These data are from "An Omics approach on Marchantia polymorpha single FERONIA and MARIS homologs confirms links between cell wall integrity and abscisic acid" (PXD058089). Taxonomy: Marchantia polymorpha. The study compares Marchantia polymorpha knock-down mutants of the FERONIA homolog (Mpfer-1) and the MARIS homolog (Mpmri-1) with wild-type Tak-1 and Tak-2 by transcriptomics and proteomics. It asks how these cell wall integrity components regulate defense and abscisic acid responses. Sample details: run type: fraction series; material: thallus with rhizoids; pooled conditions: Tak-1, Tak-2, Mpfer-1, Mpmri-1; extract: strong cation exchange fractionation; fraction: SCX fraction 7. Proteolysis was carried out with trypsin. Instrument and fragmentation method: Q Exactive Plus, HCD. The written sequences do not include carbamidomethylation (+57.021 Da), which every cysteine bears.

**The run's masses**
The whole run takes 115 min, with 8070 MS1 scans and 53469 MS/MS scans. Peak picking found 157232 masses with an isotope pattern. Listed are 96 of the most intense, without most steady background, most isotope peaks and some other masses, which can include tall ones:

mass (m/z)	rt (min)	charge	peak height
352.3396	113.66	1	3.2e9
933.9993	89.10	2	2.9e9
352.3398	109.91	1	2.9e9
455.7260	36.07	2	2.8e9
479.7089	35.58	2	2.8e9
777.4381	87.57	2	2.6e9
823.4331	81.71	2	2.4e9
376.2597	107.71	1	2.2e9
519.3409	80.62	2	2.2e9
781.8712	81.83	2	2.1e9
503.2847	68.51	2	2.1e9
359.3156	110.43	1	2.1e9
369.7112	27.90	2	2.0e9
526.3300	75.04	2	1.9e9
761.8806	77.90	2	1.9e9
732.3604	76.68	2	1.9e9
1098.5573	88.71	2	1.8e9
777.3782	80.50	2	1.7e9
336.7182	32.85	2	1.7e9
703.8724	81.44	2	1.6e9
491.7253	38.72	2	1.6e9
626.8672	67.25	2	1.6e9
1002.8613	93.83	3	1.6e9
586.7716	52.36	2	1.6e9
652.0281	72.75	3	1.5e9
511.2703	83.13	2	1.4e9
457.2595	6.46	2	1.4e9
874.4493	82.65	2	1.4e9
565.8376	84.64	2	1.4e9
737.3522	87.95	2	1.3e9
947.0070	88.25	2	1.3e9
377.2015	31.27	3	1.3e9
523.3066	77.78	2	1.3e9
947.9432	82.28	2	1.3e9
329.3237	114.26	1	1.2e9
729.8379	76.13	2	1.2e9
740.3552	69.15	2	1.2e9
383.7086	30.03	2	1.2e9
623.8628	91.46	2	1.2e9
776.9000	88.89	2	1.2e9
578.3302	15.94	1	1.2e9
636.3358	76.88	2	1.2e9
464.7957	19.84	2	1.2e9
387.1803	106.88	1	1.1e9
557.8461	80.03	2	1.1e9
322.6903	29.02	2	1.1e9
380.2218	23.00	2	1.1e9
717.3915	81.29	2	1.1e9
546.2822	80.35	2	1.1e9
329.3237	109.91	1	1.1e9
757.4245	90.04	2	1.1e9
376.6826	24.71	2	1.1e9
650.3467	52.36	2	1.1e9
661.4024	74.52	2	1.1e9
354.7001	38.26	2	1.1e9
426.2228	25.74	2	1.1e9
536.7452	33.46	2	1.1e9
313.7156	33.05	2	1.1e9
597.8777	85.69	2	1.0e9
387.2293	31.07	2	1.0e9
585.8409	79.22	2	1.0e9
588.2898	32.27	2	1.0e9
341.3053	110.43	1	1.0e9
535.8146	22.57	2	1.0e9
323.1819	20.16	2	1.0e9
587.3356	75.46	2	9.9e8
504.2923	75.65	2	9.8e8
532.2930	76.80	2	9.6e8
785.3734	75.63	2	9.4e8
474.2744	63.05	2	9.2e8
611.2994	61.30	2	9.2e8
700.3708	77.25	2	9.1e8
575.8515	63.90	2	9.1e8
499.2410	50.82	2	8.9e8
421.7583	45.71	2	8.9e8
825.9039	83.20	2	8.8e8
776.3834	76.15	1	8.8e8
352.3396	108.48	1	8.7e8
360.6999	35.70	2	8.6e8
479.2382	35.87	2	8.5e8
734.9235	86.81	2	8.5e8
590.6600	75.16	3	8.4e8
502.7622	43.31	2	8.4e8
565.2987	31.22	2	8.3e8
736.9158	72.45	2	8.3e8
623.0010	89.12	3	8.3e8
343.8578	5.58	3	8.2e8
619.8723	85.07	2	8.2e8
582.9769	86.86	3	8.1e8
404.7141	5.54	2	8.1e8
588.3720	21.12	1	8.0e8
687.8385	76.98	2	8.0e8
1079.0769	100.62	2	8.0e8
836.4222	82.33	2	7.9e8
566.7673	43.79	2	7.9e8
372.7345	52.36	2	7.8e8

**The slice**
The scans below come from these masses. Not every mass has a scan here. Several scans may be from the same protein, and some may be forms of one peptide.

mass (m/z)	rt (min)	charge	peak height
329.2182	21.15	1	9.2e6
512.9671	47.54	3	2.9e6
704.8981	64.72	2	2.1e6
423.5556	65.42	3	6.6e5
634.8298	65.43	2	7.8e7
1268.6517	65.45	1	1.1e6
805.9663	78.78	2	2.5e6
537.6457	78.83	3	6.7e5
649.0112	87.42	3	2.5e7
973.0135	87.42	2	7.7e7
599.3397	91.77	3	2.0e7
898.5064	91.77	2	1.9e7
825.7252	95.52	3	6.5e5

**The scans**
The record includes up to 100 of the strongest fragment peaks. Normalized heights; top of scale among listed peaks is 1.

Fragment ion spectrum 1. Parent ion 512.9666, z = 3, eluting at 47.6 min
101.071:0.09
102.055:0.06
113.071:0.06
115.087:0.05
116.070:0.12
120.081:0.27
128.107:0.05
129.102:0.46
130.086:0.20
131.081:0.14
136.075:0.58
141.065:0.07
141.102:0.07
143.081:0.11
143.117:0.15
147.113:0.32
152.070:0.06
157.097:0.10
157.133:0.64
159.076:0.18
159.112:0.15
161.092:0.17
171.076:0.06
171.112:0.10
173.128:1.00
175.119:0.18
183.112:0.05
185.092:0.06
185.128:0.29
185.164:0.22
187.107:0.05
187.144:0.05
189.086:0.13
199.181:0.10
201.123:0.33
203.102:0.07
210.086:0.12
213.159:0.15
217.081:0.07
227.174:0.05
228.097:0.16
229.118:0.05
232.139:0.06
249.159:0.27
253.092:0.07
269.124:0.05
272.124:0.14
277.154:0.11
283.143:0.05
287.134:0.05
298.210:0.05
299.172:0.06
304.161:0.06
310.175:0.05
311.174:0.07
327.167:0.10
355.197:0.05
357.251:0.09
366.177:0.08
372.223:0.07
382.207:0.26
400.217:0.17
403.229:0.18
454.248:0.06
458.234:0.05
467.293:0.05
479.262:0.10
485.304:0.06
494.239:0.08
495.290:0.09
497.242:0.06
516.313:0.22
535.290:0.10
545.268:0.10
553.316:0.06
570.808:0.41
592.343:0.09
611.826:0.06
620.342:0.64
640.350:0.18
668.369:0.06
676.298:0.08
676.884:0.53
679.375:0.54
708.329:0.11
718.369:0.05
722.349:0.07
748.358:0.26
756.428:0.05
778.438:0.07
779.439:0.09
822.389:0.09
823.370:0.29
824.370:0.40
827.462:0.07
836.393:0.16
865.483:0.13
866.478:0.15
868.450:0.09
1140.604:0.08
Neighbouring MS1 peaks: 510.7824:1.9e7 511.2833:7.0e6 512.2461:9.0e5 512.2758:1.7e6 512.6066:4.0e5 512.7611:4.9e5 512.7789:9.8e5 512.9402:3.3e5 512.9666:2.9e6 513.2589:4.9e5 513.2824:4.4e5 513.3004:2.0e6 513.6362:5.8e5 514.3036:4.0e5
Candidate peptides:
1. ALIVANQANREPLK, 99%
Peak identities: a2+ (157.133), y11++ (620.342), y12++ (676.884), y1-H2O+ (129.102), y10++ (570.808), y1+ (147.113), b2+ (185.128), y1-NH3+ (130.086), y9++ (535.290), y3+ (357.251), immonium Q (101.071), y10+ (1140.604), y7+ (827.462), y12-NH3++ (668.369), y11-NH3++ (611.826), immonium E (102.055), int(NREP) (497.242), y6+ (756.428), b3+ (298.210)

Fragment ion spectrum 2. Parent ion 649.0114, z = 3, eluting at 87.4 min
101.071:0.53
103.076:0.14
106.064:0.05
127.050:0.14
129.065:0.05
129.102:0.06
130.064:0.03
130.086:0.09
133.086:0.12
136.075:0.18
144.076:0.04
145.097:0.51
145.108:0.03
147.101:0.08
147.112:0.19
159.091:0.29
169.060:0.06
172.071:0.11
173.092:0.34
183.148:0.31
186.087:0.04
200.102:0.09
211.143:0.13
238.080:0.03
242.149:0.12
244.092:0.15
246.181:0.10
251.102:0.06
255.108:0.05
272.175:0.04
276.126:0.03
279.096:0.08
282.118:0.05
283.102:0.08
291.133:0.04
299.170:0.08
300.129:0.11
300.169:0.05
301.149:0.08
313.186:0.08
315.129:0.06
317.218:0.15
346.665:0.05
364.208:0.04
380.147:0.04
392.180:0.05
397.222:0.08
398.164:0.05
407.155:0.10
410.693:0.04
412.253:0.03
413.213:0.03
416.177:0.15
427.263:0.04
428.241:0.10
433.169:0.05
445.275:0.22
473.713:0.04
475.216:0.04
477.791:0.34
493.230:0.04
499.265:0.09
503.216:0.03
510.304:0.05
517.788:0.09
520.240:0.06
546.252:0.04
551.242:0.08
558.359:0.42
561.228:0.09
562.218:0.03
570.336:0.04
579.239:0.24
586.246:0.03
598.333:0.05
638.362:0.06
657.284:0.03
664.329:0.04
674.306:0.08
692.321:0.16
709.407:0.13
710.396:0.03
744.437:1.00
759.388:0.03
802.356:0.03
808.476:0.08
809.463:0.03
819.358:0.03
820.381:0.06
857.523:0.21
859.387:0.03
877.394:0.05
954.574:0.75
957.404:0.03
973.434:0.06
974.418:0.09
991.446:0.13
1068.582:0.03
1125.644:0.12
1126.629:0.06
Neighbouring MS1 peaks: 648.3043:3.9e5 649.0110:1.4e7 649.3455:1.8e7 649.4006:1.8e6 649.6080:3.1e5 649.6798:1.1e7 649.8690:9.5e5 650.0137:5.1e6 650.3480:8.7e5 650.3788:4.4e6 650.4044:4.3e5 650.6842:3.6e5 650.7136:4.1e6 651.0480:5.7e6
Candidate peptides:
1. TAQDYLQGNPLWLQAVK, 99%
Peak identities: y6+ (744.437), y8+ (954.574), immonium Q (101.071), a2+ (145.097), y5+ (558.359), y8++ (477.791), b2+ (173.092), int(PL-CO) (183.148), immonium W (159.091), b5+ (579.239), y4+ (445.275), y7+ (857.523), y1+ (147.112), immonium Y (136.075), b6+ (692.321), y3+ (317.218), int(QD) (244.092), b4+ (416.177), b9+ (991.446), int(PL) (211.143), int(LQ) (242.149), y10+ (1125.644), int(QGN) (300.129), int(GN) (172.071), y2+ (246.181), int(QDY) (407.155), b9-NH3+ (974.418), y1-NH3+ (130.086), int(WLQA) (499.265), int(AQ) (200.102), b5-H2O+ (561.228), b6-H2O+ (674.306), a5+ (551.242), int(DY) (279.096), int(PLW) (397.222), int(LQA) (313.186), int(LQG) (299.170), b3+ (301.149), y1-H2O+ (129.102), int(QDYL) (520.240), b7+ (820.381), int(PLWLQ) (638.362), int(AQD) (315.129), b9-H2O+ (973.434), int(DY-CO) (251.102), int(PLWL) (510.304), b4-H2O+ (398.164), int(DYL) (392.180), int(LW) (300.169), b8+ (877.394), y4-H2O+ (427.263), y6-NH3++ (364.208), int(QG) (186.087), a6+ (664.329), int(LW-CO) (272.175), int(GN-CO) (144.076), int(LQAV) (412.253), int(LQGN) (413.213), b5-NH3+ (562.218), b8-H2O+ (859.387)

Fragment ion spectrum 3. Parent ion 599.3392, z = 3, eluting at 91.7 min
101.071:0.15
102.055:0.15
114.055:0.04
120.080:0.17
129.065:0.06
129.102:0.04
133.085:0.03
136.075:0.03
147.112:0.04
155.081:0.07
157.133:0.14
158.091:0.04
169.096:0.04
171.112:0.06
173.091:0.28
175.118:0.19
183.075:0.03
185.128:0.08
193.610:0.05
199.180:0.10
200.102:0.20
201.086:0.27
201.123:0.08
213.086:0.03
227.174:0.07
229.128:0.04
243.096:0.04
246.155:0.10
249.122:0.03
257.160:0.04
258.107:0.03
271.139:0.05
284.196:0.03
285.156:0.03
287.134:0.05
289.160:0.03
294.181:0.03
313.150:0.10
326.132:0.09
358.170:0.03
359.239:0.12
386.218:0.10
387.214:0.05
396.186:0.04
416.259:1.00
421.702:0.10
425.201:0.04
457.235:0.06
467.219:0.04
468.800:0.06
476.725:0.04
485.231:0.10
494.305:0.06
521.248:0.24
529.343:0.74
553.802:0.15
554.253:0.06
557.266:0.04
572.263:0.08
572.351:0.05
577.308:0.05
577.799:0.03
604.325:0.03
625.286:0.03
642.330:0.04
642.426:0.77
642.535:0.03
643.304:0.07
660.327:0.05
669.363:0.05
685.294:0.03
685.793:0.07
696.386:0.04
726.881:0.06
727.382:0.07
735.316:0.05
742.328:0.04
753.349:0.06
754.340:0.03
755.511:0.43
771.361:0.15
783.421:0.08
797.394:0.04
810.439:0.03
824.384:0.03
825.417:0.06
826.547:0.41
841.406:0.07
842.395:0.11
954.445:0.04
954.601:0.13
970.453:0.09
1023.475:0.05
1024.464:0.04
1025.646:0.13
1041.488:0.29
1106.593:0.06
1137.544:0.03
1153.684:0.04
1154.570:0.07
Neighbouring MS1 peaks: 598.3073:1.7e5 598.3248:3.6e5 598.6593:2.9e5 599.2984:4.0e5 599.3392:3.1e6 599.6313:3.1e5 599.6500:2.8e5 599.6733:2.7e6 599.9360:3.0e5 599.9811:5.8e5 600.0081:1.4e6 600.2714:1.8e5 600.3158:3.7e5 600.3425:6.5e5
Candidate peptides:
1. AEGGGLSAQAQAILLGIAR, 99%
Peak identities: y4+ (416.259), y6+ (642.426), y5+ (529.343), y7+ (755.511), y8+ (826.547), b12+ (1041.488), a2+ (173.091), b2+ (201.086), int(AQ) (200.102), y1+ (175.118), immonium Q (101.071), immonium E (102.055), b9+ (771.361), int(AI-CO) (157.133), y10+ (1025.646), y9+ (954.601), y3+ (359.239), b10+ (842.395), int(IL-CO) (199.180), y2+ (246.155), b6+ (485.231), b11+ (970.453), b7+ (572.263), int(LS) (201.123), int(AI) (185.128), int(IL) (227.174), b13+ (1154.570), b8+ (643.304), int(GL) (171.112), b9-H2O+ (753.349), b7-H2O+ (554.253), a6+ (457.235), int(AQA) (271.139), int(SAQ) (287.134), b12-H2O+ (1023.475), y2-NH3+ (229.128), b12-NH3+ (1024.464), y1-NH3+ (158.091), b6-H2O+ (467.219), b8-H2O+ (625.286), int(GGGL) (285.156), b10-H2O+ (824.384), b2-H2O+ (183.075), b3+ (258.107), b9-NH3+ (754.340), int(SAQA) (358.170), b13-NH3+ (1137.544), int(LLG) (284.196)

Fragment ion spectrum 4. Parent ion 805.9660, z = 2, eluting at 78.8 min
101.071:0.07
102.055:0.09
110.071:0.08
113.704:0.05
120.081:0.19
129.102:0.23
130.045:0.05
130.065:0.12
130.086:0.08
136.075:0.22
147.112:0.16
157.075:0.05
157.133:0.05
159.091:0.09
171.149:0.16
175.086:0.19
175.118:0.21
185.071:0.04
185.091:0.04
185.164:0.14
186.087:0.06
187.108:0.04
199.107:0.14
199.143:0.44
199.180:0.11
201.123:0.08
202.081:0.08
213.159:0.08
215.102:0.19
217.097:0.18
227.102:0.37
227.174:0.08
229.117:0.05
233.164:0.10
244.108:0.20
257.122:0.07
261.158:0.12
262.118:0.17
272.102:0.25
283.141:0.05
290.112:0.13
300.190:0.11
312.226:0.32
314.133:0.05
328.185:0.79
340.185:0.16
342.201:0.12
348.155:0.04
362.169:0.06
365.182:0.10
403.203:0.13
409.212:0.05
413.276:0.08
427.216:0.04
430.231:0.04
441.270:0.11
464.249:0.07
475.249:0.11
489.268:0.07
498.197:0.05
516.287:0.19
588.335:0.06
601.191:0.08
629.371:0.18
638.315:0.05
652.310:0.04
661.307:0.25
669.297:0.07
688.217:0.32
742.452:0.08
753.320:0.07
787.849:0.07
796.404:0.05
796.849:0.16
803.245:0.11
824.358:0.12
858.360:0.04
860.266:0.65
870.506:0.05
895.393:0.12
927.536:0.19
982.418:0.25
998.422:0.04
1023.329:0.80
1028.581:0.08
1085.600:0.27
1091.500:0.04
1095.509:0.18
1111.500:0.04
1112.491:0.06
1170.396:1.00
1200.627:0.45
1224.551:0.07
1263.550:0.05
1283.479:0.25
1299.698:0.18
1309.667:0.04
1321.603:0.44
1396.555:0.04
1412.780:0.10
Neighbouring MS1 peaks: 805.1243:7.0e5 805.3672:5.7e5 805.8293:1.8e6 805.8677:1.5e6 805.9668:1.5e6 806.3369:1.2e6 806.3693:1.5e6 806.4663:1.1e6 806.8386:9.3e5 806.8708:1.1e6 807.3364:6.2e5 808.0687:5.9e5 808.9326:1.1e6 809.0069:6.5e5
Candidate peptides:
1. VVLVDGTGQIIINNR, 99%
Peak identities: int(LVD) (328.185), y11+ (1200.627), b2+ (199.143), b3+ (312.226), y10+ (1085.600), y1+ (175.118), y4+ (516.287), y8+ (927.536), y5+ (629.371), y12+ (1299.698), a2+ (171.149), y3+ (403.203), y13+ (1412.780), y6+ (742.452), y9+ (1028.581), immonium Q (101.071), y7+ (870.506)

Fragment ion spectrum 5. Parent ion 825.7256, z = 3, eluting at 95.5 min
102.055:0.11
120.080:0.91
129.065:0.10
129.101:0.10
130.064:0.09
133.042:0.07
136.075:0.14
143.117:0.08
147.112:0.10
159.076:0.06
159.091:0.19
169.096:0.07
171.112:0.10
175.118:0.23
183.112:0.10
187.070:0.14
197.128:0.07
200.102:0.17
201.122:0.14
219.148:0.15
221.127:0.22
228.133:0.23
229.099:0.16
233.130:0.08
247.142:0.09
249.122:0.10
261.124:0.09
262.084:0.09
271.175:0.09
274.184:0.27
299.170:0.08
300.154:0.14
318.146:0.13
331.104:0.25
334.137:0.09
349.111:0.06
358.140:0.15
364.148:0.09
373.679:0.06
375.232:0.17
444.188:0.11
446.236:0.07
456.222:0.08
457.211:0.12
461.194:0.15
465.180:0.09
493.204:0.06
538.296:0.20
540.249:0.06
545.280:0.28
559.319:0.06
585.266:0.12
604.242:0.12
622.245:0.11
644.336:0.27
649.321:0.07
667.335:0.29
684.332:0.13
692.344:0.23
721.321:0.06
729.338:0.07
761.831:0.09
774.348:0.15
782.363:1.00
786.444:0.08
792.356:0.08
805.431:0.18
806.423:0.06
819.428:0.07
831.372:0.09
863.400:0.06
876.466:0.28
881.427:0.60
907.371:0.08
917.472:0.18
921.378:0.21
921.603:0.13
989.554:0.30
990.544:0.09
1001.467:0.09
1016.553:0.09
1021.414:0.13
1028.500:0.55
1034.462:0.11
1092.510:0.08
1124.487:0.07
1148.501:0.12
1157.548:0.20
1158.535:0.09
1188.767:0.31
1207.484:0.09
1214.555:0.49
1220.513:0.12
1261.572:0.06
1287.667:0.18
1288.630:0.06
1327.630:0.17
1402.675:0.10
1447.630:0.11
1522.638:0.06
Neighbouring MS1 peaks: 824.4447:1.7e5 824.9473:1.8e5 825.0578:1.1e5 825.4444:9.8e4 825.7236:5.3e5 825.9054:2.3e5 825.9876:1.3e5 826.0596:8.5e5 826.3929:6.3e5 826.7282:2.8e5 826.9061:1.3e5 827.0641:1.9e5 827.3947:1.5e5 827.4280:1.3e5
Candidate peptides:
1. AGVPMEVM(ox)GLM(ox)LGEFVDEYTVR, 99%
Peak identities: y6+ (782.363), immonium F (120.080), y7+ (881.427), y8+ (1028.500), y10+ (1214.555), y5+ (667.335), y2+ (274.184), y1+ (175.118), b3+ (228.133), y4+ (538.296), y9+ (1157.548), y3+ (375.232), y11+ (1327.630), int(PM) (229.099), int(FV-CO) (219.148), int(PME) (358.140), immonium Y (136.075), int(LGE) (300.154), int(TV) (201.122), int(GE) (187.070), b7+ (684.332), int(M(ox)GL) (318.146), b11+ (1148.501), int(PMEVM(ox)) (604.242), b6+ (585.266), int(VPME) (457.211), b14+ (1447.630), immonium E (102.055), int(TV-H2O) (183.112), int(GL) (171.112), b2+ (129.065), int(FV) (247.142), int(GEF) (334.137), int(LM(ox)) (261.124), b8+ (831.372), b10+ (1001.467), int(M(ox)GLM(ox)) (465.180), int(LM(ox)-CO) (233.130), int(GL-CO) (143.117), b5+ (456.222), y12-NH3++ (729.338), y5-H2O+ (649.321), int(VP) (197.128), int(GE-CO) (159.076), b12+ (1261.572)
Further peaks fit a co-eluting peptide: TFDPSSVMNLIGDVR/2 at m/z 825.91, with b2+ (249.122), b3+ (364.148), y4+ (446.236), y5+ (559.319), y7+ (786.444), y9+ (1016.553), y12+ (1287.667)

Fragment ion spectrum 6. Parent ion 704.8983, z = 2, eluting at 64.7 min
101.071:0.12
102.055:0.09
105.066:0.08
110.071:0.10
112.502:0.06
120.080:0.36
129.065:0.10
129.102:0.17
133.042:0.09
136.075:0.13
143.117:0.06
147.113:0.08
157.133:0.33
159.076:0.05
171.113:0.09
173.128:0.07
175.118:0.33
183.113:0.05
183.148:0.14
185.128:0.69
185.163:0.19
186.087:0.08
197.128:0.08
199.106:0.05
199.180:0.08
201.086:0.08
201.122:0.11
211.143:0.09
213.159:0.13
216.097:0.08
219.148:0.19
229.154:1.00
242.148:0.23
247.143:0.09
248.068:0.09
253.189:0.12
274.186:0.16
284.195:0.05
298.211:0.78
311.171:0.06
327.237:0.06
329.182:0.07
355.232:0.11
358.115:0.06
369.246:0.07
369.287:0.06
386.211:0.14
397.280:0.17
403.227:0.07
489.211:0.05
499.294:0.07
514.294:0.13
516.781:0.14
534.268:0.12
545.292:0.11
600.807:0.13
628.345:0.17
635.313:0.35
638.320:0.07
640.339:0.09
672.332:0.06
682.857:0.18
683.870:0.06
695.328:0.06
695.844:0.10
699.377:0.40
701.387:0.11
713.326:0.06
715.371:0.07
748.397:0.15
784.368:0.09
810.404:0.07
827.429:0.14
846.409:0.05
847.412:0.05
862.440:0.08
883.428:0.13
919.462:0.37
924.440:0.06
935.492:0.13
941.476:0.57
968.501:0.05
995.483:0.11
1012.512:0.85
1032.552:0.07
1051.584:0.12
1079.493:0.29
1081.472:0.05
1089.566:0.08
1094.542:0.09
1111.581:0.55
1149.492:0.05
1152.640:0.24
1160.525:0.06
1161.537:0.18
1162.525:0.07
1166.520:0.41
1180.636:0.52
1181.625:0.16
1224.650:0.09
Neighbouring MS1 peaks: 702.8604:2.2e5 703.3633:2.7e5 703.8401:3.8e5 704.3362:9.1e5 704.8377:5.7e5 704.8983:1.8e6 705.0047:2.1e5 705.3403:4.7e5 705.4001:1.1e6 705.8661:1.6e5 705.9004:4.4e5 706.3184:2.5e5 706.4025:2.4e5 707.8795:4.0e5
Against scan 1, the neutral mass is about 128.10 Da lighter. Recurring here: scan 1's b2+ and b3+. Shifted by that mass: scan 1's y3+ to 229.154 (y2+ here), y7+ to 699.377 (y6+ here), y10+ to 1012.512 (y9+ here).
Candidate peptides:
1. ALIVANQANREPL, 99%
Peak identities: y2+ (229.154), y9+ (1012.512), b3+ (298.211), b2+ (185.128), y8+ (941.476), y10+ (1111.581), b11+ (1180.636), y6+ (699.377), a2+ (157.133), a11+ (1152.640), int(IV-CO) (185.163), b4+ (397.280), y7+ (827.429), int(IV) (213.159), y4+ (514.294), immonium Q (101.071), y9-NH3+ (995.483), y2-H2O+ (211.143), immonium E (102.055), int(VA) (171.113), int(AN) (186.087), y7-NH3+ (810.404), y8-NH3+ (924.440), a4+ (369.287), int(VA-CO) (143.117), int(IVA) (284.195)

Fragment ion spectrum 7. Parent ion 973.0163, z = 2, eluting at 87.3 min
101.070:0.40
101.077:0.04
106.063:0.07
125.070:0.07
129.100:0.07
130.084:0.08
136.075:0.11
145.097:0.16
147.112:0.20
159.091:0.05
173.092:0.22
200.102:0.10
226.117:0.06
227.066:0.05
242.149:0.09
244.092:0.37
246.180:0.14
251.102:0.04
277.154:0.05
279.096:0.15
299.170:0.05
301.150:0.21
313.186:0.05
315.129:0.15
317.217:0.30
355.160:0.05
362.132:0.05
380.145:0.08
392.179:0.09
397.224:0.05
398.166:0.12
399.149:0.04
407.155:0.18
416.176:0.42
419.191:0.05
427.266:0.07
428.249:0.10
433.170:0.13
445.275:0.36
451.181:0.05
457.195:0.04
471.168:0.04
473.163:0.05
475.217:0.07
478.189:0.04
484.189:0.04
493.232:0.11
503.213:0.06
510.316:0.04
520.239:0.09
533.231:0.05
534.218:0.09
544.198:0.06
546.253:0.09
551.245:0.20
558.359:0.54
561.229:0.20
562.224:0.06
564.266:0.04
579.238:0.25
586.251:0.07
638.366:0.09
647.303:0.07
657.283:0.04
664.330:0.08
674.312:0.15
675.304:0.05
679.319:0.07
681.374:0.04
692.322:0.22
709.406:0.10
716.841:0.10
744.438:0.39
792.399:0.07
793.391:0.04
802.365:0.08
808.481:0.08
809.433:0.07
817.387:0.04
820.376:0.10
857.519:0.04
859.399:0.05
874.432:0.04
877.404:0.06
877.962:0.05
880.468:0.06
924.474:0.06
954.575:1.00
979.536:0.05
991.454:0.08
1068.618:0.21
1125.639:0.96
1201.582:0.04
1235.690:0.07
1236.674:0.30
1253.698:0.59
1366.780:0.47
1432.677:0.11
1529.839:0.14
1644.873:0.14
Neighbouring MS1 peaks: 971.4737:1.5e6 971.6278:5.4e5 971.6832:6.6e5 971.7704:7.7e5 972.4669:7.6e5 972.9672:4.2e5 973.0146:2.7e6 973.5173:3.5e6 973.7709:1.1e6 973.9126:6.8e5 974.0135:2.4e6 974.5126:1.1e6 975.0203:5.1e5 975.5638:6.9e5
Same neutral mass as scan 2, in a different charge state and at about the same time. The peaks in common include that scan's y2+, y3+, y4+, y5+, y6+, y7+, y8+ and y10+.
Candidate peptides:
1. TAQDYLQGNPLWLQAVK, 99%
Peak identities: y8+ (954.575), y10+ (1125.639), y11+ (1253.698), y5+ (558.359), y12+ (1366.780), b4+ (416.176), immonium Q (101.070), y6+ (744.438), int(QD) (244.092), y4+ (445.275), y3+ (317.217), y11-NH3+ (1236.674), b5+ (579.238), b2+ (173.092), b6+ (692.322), y9+ (1068.618), b3+ (301.150), y1+ (147.112), a5+ (551.245), b5-H2O+ (561.229), int(QDY) (407.155), a2+ (145.097), int(AQD) (315.129), b6-H2O+ (674.312), int(DY) (279.096), y2+ (246.180), y14+ (1644.873), y13+ (1529.839), b4-H2O+ (398.166), immonium Y (136.075), y4-NH3+ (428.249), b7+ (820.376), int(PLWLQA) (709.406), int(AQ) (200.102), int(QDYL) (520.239), int(DYL) (392.179), int(LQ) (242.149), int(PLWLQ) (638.366), b7-H2O+ (802.365), a6+ (664.330), y1-NH3+ (130.084), b9+ (991.454), y1-H2O+ (129.100), y4-H2O+ (427.266), b8+ (877.404), int(LQA) (313.186), y15-H2O++ (877.962), immonium W (159.091), int(PLW) (397.224), int(YL) (277.154), b8-H2O+ (859.399), int(LQG) (299.170), b11+ (1201.582), b4-NH3+ (399.149), y7+ (857.519), int(AQDY) (478.189), int(DY-CO) (251.102)

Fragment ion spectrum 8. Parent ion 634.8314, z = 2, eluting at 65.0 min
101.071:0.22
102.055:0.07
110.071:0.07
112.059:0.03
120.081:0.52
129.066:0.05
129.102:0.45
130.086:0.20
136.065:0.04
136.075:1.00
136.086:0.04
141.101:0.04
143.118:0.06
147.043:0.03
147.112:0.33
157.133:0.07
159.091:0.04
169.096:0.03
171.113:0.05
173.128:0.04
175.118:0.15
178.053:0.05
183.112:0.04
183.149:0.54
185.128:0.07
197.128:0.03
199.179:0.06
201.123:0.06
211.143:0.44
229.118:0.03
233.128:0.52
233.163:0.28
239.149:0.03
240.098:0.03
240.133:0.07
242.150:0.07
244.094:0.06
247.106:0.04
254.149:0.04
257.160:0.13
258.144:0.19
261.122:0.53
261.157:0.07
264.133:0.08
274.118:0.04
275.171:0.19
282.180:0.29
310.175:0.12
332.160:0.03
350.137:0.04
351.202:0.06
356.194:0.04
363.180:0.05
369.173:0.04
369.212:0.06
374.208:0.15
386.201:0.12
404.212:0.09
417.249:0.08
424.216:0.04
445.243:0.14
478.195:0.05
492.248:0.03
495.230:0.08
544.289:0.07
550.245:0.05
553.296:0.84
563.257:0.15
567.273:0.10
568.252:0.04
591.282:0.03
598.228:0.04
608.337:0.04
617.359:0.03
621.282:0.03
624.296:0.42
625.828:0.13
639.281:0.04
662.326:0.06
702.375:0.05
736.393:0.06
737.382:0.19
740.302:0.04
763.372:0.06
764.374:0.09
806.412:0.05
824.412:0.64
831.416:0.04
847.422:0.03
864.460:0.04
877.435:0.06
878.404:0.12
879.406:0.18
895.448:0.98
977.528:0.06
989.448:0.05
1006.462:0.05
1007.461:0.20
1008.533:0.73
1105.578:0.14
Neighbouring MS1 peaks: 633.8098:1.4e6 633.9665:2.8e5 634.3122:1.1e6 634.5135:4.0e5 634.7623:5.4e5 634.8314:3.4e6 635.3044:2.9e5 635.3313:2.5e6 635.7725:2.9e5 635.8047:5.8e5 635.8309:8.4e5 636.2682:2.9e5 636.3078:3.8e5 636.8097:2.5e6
Candidate peptides:
1. YPLASLGYEQK, 99%
Peak identities: immonium Y (136.075), y8+ (895.448), y10++ (553.296), y9+ (1008.533), y7+ (824.412), int(PL-CO) (183.149), b2+ (261.122), a2+ (233.128), y1-H2O+ (129.102), int(PL) (211.143), y5+ (624.296), y1+ (147.112), int(PLA) (282.180), immonium Q (101.071), y1-NH3+ (130.086), y2+ (275.171), y6+ (737.382), y2-NH3+ (258.144), b3+ (374.208), y10+ (1105.578), b4+ (445.243), y2-H2O+ (257.160), precursor-H2O++ (625.828), y3-H2O+ (386.201), y4+ (567.273), y3+ (404.212), a4+ (417.249), immonium E (102.055), y10-H2O++ (544.289), int(LA) (185.128), int(LA-CO) (157.133), int(PLAS) (369.212), int(SL) (201.123), y8-H2O+ (877.435), int(LG-CO) (143.118), b7+ (702.375), y4-NH3+ (550.245), int(GYEQ) (478.195), int(LG) (171.113), int(SL-CO) (173.128), b3-H2O+ (356.194), int(SL-H2O) (183.112)
Further peaks fit a co-eluting peptide: FLQDTVGEMAR/2 at m/z 633.81, with y1+ (175.118), b2+ (261.157), y5+ (563.257), y6+ (662.326), y7+ (763.372), y8+ (878.404), y9+ (1006.462)

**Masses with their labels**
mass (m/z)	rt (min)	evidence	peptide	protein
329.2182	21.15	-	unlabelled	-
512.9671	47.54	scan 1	ALIVANQANREPLK	Small ribosomal subunit protein uS9c (A0A176VLC2)
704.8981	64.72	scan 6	ALIVANQANREPL	Small ribosomal subunit protein uS9c (A0A176VLC2)
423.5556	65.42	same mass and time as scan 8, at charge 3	YPLASLGYEQK	Small ribosomal subunit protein uS9c (A0A176VLC2)
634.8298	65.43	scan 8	YPLASLGYEQK	Small ribosomal subunit protein uS9c (A0A176VLC2)
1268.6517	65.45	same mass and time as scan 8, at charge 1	YPLASLGYEQK	Small ribosomal subunit protein uS9c (A0A176VLC2)
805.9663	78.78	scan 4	VVLVDGTGQIIINNR	Small ribosomal subunit protein uS9c (A0A176VLC2)
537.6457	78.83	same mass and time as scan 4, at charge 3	VVLVDGTGQIIINNR	Small ribosomal subunit protein uS9c (A0A176VLC2)
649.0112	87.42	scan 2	TAQDYLQGNPLWLQAVK	Small ribosomal subunit protein uS9c (A0A176VLC2)
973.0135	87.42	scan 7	TAQDYLQGNPLWLQAVK	Small ribosomal subunit protein uS9c (A0A176VLC2)
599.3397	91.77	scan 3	AEGGGLSAQAQAILLGIAR	Small ribosomal subunit protein uS9c (A0A176VLC2)
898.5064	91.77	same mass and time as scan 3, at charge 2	AEGGGLSAQAQAILLGIAR	Small ribosomal subunit protein uS9c (A0A176VLC2)
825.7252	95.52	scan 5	AGVPMEVM(ox)GLM(ox)LGEFVDEYTVR	MPN domain-containing protein (A0A176WMZ9)

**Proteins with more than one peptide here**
- Scans 1, 2, 3, 4, 6, 7 and 8: 6 peptides of Small ribosomal subunit protein uS9c (AXG93_4012s1340, A0A176VLC2). These scans cover residues 113-155 and 162-194 of its 225 residues.